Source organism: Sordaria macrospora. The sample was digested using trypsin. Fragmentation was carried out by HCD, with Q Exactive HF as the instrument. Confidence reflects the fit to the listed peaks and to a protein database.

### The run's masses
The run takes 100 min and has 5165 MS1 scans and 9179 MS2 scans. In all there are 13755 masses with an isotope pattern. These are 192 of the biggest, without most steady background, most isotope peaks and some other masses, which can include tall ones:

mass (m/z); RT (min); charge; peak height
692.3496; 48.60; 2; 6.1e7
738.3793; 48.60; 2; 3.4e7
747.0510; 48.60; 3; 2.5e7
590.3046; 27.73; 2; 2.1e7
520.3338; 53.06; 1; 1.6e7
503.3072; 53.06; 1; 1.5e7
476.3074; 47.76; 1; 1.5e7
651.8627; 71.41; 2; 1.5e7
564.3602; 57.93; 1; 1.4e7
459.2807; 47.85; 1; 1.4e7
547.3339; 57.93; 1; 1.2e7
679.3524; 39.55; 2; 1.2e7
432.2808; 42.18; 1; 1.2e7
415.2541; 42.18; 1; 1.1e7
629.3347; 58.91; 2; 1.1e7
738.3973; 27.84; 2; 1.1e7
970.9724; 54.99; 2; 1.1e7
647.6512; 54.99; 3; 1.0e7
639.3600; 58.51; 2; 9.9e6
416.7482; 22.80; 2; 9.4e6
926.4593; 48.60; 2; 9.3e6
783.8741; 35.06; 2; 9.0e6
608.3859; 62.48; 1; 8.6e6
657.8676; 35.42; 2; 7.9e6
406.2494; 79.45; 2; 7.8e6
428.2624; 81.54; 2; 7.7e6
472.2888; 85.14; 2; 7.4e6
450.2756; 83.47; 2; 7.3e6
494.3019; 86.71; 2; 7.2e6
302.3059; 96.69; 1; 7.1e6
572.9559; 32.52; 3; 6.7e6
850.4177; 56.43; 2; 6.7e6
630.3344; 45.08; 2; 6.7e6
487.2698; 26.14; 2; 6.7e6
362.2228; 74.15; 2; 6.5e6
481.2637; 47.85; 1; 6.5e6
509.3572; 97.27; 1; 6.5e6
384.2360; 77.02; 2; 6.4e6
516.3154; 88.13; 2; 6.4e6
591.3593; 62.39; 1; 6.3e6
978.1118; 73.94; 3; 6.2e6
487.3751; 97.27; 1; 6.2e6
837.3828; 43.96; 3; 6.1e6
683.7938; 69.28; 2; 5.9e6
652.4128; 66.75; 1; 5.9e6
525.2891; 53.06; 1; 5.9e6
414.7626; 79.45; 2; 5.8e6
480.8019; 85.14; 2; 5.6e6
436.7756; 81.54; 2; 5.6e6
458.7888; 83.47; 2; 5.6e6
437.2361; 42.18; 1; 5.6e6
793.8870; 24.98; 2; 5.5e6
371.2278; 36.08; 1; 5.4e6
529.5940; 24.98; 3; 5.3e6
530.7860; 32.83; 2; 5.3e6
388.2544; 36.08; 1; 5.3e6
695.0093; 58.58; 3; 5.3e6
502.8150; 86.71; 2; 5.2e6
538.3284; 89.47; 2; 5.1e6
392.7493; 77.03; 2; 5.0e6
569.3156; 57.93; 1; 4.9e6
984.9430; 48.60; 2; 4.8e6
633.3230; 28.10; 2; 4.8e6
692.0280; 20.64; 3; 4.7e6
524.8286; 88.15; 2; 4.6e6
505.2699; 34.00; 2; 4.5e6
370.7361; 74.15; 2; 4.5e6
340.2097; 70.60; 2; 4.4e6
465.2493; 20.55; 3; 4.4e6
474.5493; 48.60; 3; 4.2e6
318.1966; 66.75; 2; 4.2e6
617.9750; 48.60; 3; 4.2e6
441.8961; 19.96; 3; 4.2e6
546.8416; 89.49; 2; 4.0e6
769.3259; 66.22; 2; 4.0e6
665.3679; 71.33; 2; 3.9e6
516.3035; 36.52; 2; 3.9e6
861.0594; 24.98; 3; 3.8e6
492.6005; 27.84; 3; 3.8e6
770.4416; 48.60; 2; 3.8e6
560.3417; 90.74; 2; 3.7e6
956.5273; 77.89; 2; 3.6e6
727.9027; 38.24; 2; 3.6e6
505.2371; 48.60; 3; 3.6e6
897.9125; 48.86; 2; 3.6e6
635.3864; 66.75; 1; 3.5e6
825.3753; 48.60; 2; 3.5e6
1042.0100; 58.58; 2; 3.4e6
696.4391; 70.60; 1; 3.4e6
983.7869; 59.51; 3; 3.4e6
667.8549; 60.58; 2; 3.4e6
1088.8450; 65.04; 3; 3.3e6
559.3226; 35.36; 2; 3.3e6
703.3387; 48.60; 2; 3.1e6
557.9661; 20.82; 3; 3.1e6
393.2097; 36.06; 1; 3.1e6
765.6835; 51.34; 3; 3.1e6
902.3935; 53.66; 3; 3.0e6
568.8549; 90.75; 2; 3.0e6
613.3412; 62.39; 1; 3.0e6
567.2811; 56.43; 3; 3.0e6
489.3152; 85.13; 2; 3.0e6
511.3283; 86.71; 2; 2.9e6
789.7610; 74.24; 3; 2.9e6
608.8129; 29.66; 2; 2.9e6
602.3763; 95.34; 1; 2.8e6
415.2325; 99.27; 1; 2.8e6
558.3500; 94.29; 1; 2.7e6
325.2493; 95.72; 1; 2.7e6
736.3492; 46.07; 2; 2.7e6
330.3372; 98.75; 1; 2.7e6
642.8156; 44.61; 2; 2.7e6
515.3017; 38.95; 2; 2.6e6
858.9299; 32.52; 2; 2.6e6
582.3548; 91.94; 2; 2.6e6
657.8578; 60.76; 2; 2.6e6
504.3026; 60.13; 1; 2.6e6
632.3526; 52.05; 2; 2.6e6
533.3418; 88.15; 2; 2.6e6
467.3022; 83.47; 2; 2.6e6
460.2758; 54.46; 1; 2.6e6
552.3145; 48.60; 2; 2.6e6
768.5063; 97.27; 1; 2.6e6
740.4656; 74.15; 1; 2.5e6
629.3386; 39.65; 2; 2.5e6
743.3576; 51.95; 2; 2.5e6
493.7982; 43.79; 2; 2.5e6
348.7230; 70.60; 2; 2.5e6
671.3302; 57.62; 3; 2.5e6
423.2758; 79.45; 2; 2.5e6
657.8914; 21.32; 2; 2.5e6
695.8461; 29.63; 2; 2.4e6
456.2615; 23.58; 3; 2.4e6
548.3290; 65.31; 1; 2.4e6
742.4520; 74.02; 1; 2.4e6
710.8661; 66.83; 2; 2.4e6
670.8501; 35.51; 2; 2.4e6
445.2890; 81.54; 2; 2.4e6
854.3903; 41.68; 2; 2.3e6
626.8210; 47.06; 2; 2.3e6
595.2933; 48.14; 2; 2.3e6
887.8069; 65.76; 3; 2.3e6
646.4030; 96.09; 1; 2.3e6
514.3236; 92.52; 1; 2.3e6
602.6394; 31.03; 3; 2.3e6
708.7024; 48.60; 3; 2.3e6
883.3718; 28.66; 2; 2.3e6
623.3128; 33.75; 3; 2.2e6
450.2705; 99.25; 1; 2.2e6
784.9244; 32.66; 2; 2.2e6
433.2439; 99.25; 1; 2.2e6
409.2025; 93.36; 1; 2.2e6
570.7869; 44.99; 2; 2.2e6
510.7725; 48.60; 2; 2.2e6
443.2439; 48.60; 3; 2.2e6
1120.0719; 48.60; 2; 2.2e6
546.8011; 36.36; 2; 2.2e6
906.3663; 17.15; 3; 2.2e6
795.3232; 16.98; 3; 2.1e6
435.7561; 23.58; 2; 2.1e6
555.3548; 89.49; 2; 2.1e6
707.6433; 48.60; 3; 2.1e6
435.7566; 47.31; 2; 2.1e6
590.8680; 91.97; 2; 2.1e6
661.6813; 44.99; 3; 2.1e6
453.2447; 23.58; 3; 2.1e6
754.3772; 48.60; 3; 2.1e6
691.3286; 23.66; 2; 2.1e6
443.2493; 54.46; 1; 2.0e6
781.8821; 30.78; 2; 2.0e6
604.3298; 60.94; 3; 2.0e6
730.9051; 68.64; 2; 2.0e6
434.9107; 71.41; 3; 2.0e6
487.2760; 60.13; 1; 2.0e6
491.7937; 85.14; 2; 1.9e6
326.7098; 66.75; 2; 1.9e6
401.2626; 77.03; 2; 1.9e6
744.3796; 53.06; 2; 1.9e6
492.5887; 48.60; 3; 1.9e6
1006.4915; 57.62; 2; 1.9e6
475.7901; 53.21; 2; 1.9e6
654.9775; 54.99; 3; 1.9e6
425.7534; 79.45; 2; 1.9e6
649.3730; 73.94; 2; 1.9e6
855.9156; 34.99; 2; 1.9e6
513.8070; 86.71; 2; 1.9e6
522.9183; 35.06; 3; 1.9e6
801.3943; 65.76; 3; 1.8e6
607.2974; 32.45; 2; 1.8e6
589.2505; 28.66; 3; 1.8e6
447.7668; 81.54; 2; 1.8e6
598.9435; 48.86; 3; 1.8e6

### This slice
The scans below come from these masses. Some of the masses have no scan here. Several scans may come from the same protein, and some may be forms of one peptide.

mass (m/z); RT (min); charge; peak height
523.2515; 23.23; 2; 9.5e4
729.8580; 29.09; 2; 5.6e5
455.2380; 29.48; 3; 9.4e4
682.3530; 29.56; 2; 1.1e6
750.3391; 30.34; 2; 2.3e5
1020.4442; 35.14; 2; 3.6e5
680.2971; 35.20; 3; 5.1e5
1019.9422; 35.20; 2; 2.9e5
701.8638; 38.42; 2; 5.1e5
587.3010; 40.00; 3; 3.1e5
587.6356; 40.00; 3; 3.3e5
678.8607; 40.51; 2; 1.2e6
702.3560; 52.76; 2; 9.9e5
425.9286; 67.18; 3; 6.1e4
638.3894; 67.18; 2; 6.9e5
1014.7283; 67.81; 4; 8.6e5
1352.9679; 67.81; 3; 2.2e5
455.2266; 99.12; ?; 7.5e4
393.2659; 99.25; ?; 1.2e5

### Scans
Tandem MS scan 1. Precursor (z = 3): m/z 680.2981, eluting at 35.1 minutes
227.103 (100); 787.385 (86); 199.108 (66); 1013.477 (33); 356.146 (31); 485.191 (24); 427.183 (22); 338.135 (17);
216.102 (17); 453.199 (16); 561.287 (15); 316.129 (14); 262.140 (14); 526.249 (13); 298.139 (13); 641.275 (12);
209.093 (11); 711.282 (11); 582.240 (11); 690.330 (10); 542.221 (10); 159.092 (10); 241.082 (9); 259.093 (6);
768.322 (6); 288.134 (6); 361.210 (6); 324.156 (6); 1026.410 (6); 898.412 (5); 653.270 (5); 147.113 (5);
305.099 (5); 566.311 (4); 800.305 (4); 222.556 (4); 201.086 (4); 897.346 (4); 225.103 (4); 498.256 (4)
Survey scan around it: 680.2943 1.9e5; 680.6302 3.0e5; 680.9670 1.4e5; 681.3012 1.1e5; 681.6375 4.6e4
Best candidate: WEPEPEEEPEPEAEVDK
Estimated probability: 99%
Identified fragments:
y7	787.39
y9	1013.48
EPE internal	356.15
EPEE internal	485.19
EPEA internal	427.18
EPE-H2O internal	338.14
EPEP internal	453.20
y5	561.29
b2	316.13
y2	262.14
PEAEV internal	526.25
PEA internal	298.14
PEAEVD internal	641.28
PEPEEE internal	711.28
PEPEE internal	582.24
y6	690.33
b4	542.22
Imm-W	159.09
b6	768.32
a2	288.13
y3	361.21
PEP internal	324.16
b8	1026.41
y8-H2O	898.41
y1	147.11

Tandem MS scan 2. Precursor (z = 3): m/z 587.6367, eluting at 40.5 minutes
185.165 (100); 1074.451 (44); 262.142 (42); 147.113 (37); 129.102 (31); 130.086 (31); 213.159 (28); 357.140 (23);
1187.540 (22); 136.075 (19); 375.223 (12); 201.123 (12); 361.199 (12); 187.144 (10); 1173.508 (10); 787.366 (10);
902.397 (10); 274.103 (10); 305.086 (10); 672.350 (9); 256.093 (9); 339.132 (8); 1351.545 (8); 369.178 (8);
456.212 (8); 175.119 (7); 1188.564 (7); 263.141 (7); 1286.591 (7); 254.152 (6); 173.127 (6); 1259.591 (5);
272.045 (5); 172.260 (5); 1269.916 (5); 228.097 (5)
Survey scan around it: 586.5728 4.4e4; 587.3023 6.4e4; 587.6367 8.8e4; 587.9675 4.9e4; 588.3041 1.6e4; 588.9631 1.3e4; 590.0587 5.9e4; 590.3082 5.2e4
Best candidate: VLFGRPVDDDGDVLDK selected as M+1
Estimated probability: 90%
Identified fragments:
a2	185.17
y2	262.14
y1	147.11
y1-H2O	129.10
y1-NH3	130.09
b2	213.16
y11	1187.54
y3	375.22
FGR internal	361.20
b12	1286.59

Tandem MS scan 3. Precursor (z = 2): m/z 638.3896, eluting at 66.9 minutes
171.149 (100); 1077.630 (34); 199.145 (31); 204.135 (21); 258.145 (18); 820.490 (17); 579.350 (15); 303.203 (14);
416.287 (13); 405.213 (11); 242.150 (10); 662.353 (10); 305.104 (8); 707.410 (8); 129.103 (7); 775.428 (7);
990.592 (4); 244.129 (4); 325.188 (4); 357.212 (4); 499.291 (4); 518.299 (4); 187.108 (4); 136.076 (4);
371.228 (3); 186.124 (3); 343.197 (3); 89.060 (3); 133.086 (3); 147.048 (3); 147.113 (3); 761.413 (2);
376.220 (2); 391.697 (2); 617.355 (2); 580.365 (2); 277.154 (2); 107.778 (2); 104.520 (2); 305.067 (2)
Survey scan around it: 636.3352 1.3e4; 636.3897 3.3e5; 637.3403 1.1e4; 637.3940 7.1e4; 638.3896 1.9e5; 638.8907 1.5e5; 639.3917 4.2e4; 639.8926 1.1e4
Best candidate: VVSGILQYLVGK
Estimated probability: 99%
Identified fragments:
a2	171.15
y10	1077.63
b2	199.15
y2	204.14
SGI internal	258.15
y7	820.49
y5	579.35
y3	303.20
y4	416.29
LQY internal	405.21
LQ internal	242.15
y6	707.41
y1-H2O	129.10
y9	990.59
VSG internal	244.13
b4-H2O	325.19
VSGI internal	357.21
ILQY internal	518.30
y2-NH3	187.11
Imm-Y	136.08
SGIL internal	371.23
y2-H2O	186.12
b4	343.20
y1	147.11
YLV internal	376.22
YL internal	277.15

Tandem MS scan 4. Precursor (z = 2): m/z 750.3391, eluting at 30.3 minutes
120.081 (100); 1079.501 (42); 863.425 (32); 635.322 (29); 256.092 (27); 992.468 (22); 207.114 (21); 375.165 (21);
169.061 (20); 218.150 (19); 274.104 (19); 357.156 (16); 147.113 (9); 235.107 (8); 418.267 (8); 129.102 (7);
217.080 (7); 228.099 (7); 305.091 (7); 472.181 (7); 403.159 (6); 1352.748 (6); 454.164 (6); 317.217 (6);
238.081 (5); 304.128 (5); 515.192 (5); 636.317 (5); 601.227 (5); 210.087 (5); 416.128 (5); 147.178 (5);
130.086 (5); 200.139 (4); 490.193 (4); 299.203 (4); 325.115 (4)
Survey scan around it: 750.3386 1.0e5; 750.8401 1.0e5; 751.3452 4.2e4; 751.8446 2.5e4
Best candidate: EGSFSELDGC[+57.0215]TVAK
Estimated probability: 99%
Identified fragments:
Imm-F	120.08
y10	1079.50
y8	863.43
y6	635.32
b3-H2O	256.09
y9	992.47
SF-CO internal	207.11
b2-H2O	169.06
y2	218.15
b3	274.10
y1	147.11
SF internal	235.11
y4	418.27
y1-H2O	129.10
SE internal	217.08
b4-H2O	403.16
y3	317.22
y1-NH3	130.09
y2-H2O	200.14
b5-H2O	490.19

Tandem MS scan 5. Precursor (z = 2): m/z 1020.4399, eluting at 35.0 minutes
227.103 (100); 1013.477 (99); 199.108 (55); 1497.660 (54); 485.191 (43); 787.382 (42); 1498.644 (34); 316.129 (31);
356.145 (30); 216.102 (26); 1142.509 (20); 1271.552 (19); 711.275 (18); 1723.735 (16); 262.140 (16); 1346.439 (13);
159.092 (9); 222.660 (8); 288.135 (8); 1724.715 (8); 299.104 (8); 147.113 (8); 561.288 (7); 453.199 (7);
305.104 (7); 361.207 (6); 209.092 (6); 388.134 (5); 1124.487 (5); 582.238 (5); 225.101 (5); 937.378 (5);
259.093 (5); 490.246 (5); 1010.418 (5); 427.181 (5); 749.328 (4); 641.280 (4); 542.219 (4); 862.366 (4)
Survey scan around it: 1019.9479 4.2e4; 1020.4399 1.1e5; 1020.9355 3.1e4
Best candidate: WEPEPEEEPEPEAEVDK selected as M+1
Estimated probability: 99%
Identified fragments:
EP internal	227.10
y9	1013.48
EP-CO internal	199.11
y13	1497.66
y7	787.38
b2	316.13
EPE internal	356.15
y10	1142.51
y11	1271.55
PEPEEE internal	711.28
y15	1723.74
y2	262.14
Imm-W	159.09
a2	288.14
y1	147.11
y5	561.29
EPEP internal	453.20
y3	361.21
EP-H2O internal	209.09
EEE internal	388.13
PEPEE internal	582.24
EE internal	259.09
y4	490.25
EPEA internal	427.18
y13²⁺	749.33
b4	542.22
y15²⁺	862.37

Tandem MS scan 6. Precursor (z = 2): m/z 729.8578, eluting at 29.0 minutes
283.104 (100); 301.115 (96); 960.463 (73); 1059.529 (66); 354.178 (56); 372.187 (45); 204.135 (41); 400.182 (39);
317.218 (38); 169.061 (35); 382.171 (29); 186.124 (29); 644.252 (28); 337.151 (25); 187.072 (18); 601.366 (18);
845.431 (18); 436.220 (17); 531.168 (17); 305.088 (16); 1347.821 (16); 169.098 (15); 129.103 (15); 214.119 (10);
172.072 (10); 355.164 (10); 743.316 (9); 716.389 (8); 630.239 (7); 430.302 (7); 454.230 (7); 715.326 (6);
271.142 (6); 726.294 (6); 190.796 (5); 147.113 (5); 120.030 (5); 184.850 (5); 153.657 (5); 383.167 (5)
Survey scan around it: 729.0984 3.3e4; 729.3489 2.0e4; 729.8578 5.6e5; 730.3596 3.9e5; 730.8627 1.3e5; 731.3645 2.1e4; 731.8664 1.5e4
Best candidate: EGNVVDEDGNIIGK
Estimated probability: 99%
Identified fragments:
b3-H2O	283.10
b3	301.12
y9	960.46
y10	1059.53
a4	372.19
y2	204.14
b4	400.18
y3	317.22
b2-H2O	169.06
b4-H2O	382.17
y2-H2O	186.12
b2	187.07
y6	601.37
y8	845.43
y1-H2O	129.10
NV internal	214.12
GN internal	172.07
b7	743.32
y7	716.39
y4	430.30
a7	715.33
GNV internal	271.14
b7-NH3	726.29
y1	147.11

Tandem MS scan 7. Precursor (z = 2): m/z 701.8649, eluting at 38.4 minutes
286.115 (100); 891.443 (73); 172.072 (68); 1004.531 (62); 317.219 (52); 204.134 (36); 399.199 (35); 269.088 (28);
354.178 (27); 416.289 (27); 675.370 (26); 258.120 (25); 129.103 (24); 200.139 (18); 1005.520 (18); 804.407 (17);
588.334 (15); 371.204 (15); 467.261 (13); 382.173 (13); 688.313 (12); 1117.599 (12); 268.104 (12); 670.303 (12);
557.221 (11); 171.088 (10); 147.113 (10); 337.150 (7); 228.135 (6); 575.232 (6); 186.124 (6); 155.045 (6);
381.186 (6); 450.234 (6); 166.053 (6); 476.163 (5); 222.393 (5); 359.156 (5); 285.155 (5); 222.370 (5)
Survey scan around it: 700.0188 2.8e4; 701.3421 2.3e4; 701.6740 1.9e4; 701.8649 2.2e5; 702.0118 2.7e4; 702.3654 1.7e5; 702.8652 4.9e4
Best candidate: NGNILSESGDVLGK
Estimated probability: 99%
Identified fragments:
b3	286.12
y9	891.44
b2	172.07
y10	1004.53
y3	317.22
y2	204.13
b4	399.20
b3-NH3	269.09
y4	416.29
y7	675.37
a3	258.12
y1-H2O	129.10
NI-CO internal	200.14
y8	804.41
y6	588.33
a4	371.20
b4-NH3	382.17
y11	1117.60
b3-H2O	268.10
y1	147.11
NI internal	228.14
y2-H2O	186.12
b2-NH3	155.05
b4-H2O	381.19
SGDV internal	359.16
GNI internal	285.16

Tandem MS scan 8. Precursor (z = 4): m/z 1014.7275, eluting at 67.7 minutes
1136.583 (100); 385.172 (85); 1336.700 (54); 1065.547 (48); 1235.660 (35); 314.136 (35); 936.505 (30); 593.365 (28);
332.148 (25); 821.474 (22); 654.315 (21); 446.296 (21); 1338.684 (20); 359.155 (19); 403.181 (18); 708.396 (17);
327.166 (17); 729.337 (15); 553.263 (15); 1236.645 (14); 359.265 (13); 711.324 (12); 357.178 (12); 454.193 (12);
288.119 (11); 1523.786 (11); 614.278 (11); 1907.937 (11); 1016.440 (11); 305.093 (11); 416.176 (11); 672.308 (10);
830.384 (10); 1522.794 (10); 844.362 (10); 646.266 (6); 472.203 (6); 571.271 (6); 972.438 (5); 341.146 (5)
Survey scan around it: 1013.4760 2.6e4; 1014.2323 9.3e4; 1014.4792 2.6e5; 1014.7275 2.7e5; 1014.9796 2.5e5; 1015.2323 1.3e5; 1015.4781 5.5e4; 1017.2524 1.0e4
Best candidate: TETAPTQTGETEQTEQTGEGAPTGESVTVAEDLDFSVLK selected as M+2
Estimated probability: 80%
Competing matches: something else [20%]
Identified fragments:
y10	1136.58
b4-H2O	385.17
y12	1336.70
y9	1065.55
y11	1235.66
b3-H2O	314.14
y8	936.51
y5	593.37
b3	332.15
y7	821.47
y4	446.30
TEQ internal	359.16
b4	403.18
y6	708.40
PTQ internal	327.17
b7	729.34
y3	359.27
b7-H2O	711.32
TGE internal	288.12
y14+i	1523.79
PTQTGE internal	614.28
b10	1016.44
QTGE internal	416.18
b8	830.38
y14	1522.79
PTGES internal	472.20
PTGESV internal	571.27
TEQ-H2O internal	341.15

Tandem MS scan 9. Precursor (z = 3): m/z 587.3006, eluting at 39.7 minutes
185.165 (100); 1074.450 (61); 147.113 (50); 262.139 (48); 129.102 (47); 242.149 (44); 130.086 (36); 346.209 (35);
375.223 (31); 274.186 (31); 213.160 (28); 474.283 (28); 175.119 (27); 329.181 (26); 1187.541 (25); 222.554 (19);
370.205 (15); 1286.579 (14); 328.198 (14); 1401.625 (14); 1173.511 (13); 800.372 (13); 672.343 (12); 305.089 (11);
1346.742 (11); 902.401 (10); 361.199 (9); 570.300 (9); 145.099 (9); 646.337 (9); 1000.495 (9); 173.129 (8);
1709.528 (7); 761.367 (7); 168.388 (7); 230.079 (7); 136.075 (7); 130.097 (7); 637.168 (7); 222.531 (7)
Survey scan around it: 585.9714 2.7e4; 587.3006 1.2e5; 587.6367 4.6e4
Best candidate: VLFGRPVDDDGDVLDK
Estimated probability: 99%
Identified fragments:
a2	185.17
y1	147.11
y2	262.14
y1-H2O	129.10
y1-NH3	130.09
y3	375.22
b2	213.16
LFGR internal	474.28
y11	1187.54
FGR internal	361.20
y6	646.34
y7	761.37

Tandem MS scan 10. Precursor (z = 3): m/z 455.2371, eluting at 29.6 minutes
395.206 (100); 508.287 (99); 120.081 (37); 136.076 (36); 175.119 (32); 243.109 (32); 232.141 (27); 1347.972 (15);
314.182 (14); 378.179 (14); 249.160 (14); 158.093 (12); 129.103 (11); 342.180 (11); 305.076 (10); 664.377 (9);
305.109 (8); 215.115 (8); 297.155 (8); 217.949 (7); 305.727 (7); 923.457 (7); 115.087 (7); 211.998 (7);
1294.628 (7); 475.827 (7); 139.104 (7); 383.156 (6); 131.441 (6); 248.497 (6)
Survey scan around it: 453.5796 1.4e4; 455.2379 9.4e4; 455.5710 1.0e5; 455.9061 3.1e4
Best candidate: AGNVVDGSGVIYGR
Estimated probability: 99%
Identified fragments:
y3	395.21
y4	508.29
Imm-Y	136.08
y1	175.12
b3	243.11
y2	232.14
a4	314.18
y3-NH3	378.18
y1-NH3	158.09
b4	342.18
y6	664.38
a3	215.12
y9	923.46

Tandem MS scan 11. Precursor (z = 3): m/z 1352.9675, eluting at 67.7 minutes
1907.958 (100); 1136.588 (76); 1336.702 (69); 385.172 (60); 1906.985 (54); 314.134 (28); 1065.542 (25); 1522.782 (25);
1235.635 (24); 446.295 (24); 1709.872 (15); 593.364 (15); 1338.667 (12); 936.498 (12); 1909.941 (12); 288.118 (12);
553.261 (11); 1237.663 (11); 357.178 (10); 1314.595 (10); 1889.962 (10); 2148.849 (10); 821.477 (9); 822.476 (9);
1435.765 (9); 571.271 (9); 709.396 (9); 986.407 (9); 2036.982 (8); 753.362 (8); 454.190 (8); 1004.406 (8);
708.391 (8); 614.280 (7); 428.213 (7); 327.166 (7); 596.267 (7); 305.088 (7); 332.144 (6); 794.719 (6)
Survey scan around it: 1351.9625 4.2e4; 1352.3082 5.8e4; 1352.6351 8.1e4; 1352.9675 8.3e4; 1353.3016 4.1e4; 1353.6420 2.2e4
Best candidate: TETAPTQTGETEQTEQTGEGAPTGESVTVAEDLDFSVLK selected as M+3
Estimated probability: 75%
Competing matches: TETAPTQ[+0.9840]TGETEQTEQTGEGAPTGESVTVAEDLDFSVLK selected as M+2 [5%]; TETAPTQTGETEQ[+0.9840]TEQTGEGAPTGESVTVAEDLDFSVLK selected as M+2 [5%]; TETAPTQTGETEQTEQ[+0.9840]TGEGAPTGESVTVAEDLDFSVLK selected as M+2 [5%]
Identified fragments (first sequence):
y10	1136.59
y12	1336.70
b4-H2O	385.17
y18	1906.99
b3-H2O	314.13
y9	1065.54
y14	1522.78
y11	1235.64
y4	446.30
y5	593.36
y8	936.50
TGE internal	288.12
y18-NH3	1889.96
y7	821.48
y7+i	822.48
y13	1435.77
PTGESV internal	571.27
y6+i	709.40
y6	708.39
PTQTGE internal	614.28
PTQT internal	428.21
PTQ internal	327.17
b3	332.14

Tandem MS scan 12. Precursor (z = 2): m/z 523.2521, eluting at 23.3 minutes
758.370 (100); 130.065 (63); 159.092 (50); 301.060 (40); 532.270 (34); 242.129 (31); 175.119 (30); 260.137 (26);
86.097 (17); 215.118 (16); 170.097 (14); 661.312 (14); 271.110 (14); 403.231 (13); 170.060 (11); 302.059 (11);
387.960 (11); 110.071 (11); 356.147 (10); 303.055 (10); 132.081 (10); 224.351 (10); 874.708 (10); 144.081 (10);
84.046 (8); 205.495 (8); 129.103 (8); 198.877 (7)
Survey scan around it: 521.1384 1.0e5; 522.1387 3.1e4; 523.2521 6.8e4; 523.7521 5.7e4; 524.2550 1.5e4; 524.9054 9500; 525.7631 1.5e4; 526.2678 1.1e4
Best candidate: WTPEEVER
Estimated probability: 99%
Identified fragments:
y6	758.37
Imm-W	159.09
y4	532.27
y1	175.12
a2	260.14
y5	661.31
y3	403.23
PEE internal	356.15
Imm-E-H2O	84.05

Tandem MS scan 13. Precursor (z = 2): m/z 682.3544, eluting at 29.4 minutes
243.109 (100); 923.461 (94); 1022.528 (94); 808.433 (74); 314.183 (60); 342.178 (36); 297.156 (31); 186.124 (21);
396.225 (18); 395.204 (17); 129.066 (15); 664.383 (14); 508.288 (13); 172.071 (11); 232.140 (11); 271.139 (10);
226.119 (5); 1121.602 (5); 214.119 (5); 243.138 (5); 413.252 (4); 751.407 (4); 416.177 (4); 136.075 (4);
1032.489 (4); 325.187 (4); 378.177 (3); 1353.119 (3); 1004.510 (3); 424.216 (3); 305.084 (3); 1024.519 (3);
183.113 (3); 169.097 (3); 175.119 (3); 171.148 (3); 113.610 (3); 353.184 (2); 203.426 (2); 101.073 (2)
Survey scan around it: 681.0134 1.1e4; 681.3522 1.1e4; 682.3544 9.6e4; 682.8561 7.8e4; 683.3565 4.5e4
The same neutral mass as scan 10, at another charge and at about the same time. Recurring here: that scan's b3, b4, y1, y2, y3, y4, y6 and y9.
Best candidate: AGNVVDGSGVIYGR
Estimated probability: 99%
Identified fragments:
b3	243.11
y9	923.46
y10	1022.53
y8	808.43
a4	314.18
b4	342.18
NV-CO internal	186.12
y3	395.20
b2	129.07
y6	664.38
y4	508.29
GN internal	172.07
y2	232.14
GNV internal	271.14
y11	1121.60
NV internal	214.12
y7	751.41
Imm-Y	136.08
y3-NH3	378.18
y10-H2O	1004.51
b5-NH3	424.22
y1	175.12
a2	101.07

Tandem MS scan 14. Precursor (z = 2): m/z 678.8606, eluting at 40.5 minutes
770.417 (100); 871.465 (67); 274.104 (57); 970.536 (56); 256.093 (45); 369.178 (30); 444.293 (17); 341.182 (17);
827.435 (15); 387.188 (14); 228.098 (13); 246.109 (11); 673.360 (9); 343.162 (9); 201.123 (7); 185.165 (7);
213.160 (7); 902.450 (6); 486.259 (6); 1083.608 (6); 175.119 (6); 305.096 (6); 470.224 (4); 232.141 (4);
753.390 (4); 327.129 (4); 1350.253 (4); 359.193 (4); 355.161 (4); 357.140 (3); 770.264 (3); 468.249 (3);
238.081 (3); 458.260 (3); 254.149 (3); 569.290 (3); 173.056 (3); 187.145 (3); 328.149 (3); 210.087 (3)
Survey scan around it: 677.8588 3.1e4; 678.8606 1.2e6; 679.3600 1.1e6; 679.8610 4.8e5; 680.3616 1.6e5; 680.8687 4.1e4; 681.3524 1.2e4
Best candidate: DGTIVTPGGDIVGR
Estimated probability: 99%
Identified fragments:
y8	770.42
y9	871.47
b3	274.10
y10	970.54
b3-H2O	256.09
b4-H2O	369.18
y4	444.29
b4	387.19
a3	246.11
y7	673.36
GGDI internal	343.16
VT internal	201.12
IV-CO internal	185.17
IV internal	213.16
b5	486.26
y11	1083.61
y1	175.12
y2	232.14
y8-NH3	753.39
PGGD internal	327.13
a4	359.19
b5-H2O	468.25
a5	458.26
b6-H2O	569.29
b2	173.06

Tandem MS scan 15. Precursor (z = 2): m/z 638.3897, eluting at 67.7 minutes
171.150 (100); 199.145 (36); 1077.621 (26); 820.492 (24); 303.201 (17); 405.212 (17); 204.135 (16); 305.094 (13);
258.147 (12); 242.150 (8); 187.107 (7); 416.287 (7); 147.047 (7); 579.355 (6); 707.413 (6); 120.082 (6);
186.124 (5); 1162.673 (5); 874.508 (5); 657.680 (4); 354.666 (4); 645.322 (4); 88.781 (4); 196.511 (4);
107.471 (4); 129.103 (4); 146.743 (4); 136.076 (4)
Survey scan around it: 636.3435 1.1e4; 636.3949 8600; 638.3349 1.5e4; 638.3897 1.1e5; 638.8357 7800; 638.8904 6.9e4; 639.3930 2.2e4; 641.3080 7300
The same precursor as scan 3. Recurring here: scan 3's b2, y2, y3, y4, y5, y6, y7 and y10.
Best candidate: VVSGILQYLVGK
Estimated probability: 99%
Identified fragments:
a2	171.15
b2	199.15
y10	1077.62
y7	820.49
y3	303.20
LQY internal	405.21
y2	204.14
SGI internal	258.15
LQ internal	242.15
y2-NH3	187.11
y4	416.29
y5	579.36
y6	707.41
y2-H2O	186.12
y1-H2O	129.10
Imm-Y	136.08

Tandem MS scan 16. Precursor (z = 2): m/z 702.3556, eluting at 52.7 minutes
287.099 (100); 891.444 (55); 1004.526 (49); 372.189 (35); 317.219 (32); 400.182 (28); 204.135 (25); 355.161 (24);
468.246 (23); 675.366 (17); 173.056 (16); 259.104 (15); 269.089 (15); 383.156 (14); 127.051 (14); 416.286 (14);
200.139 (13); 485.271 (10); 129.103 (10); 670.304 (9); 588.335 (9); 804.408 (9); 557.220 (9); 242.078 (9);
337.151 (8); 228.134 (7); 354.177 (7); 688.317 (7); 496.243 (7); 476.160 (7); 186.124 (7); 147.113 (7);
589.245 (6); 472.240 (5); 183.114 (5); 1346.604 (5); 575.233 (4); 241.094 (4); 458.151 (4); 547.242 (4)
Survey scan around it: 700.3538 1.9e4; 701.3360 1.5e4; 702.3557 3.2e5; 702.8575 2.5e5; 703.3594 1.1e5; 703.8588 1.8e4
Relative to scan 7, this peptide measures about 0.98 Da heavier. Recurring here: scan 7's y2, y3, y4, y6, y7, y8, y9 and y10. Moved by the same mass: scan 7's b2 to 173.06, b3 to 287.10, b4 to 400.18.
Best candidate: N[+0.9840]GNILSESGDVLGK
Estimated probability: 90%
Identified fragments:
b3	287.10
y9	891.44
y10	1004.53
a4	372.19
y3	317.22
b4	400.18
y2	204.14
y7	675.37
b2	173.06
a3	259.10
b3-H2O	269.09
b4-NH3	383.16
y4	416.29
NI-CO internal	200.14
y1-H2O	129.10
y6	588.34
y8	804.41
NI internal	228.13
b5-NH3	496.24
y2-H2O	186.12
y1	147.11

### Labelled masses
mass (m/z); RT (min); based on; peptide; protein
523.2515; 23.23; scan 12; WTPEEVER; DUF6987 domain-containing protein (A0A8S9A5T4)
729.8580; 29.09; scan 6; EGNVVDEDGNIIGK; DUF6987 domain-containing protein (A0A8S9A5T4)
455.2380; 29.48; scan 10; AGNVVDGSGVIYGR; DUF6987 domain-containing protein (A0A8S9A5T4)
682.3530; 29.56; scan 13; AGNVVDGSGVIYGR; DUF6987 domain-containing protein (A0A8S9A5T4)
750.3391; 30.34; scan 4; EGSFSELDGC[+57.0215]TVAK; DUF6987 domain-containing protein (A0A8S9A5T4)
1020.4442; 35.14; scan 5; WEPEPEEEPEPEAEVDK selected as M+1; DUF6987 domain-containing protein (A0A8S9A5T4)
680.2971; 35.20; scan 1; WEPEPEEEPEPEAEVDK; DUF6987 domain-containing protein (A0A8S9A5T4)
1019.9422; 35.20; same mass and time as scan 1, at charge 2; WEPEPEEEPEPEAEVDK; DUF6987 domain-containing protein (A0A8S9A5T4)
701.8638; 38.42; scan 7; NGNILSESGDVLGK; DUF6987 domain-containing protein (A0A8S9A5T4)
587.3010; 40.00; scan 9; VLFGRPVDDDGDVLDK; DUF6987 domain-containing protein (A0A8S9A5T4)
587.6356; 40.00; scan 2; VLFGRPVDDDGDVLDK selected as M+1; DUF6987 domain-containing protein (A0A8S9A5T4)
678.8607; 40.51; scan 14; DGTIVTPGGDIVGR; DUF6987 domain-containing protein (A0A8S9A5T4)
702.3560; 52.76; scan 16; N[+0.9840]GNILSESGDVLGK; DUF6987 domain-containing protein (A0A8S9A5T4)
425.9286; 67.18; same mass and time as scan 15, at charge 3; VVSGILQYLVGK; DUF6987 domain-containing protein (A0A8S9A5T4)
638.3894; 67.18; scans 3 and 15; VVSGILQYLVGK; DUF6987 domain-containing protein (A0A8S9A5T4)
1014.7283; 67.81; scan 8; TETAPTQTGETEQTEQTGEGAPTGESVTVAEDLDFSVLK selected as M+2 (uncertain); DUF6987 domain-containing protein (A0A8S9A5T4), if the peptide is right
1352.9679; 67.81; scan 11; TETAPTQTGETEQTEQTGEGAPTGESVTVAEDLDFSVLK selected as M+3 (uncertain); DUF6987 domain-containing protein (A0A8S9A5T4)
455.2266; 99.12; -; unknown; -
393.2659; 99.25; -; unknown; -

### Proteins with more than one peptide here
- Scans 1, 2, 3, 4, 5, 6, 7, 9, 10, 11, 12, 13, 14, 15 and 16: 10 peptides of DUF6987 domain-containing protein (SMACR_01815, A0A8S9A5T4). These scans cover residues 365-403, 424-435, 529-545, 556-569, 586-599, 613-640, 648-663, 674-681 and 694-707 of its 973 residues. Scan 8 may belong here too.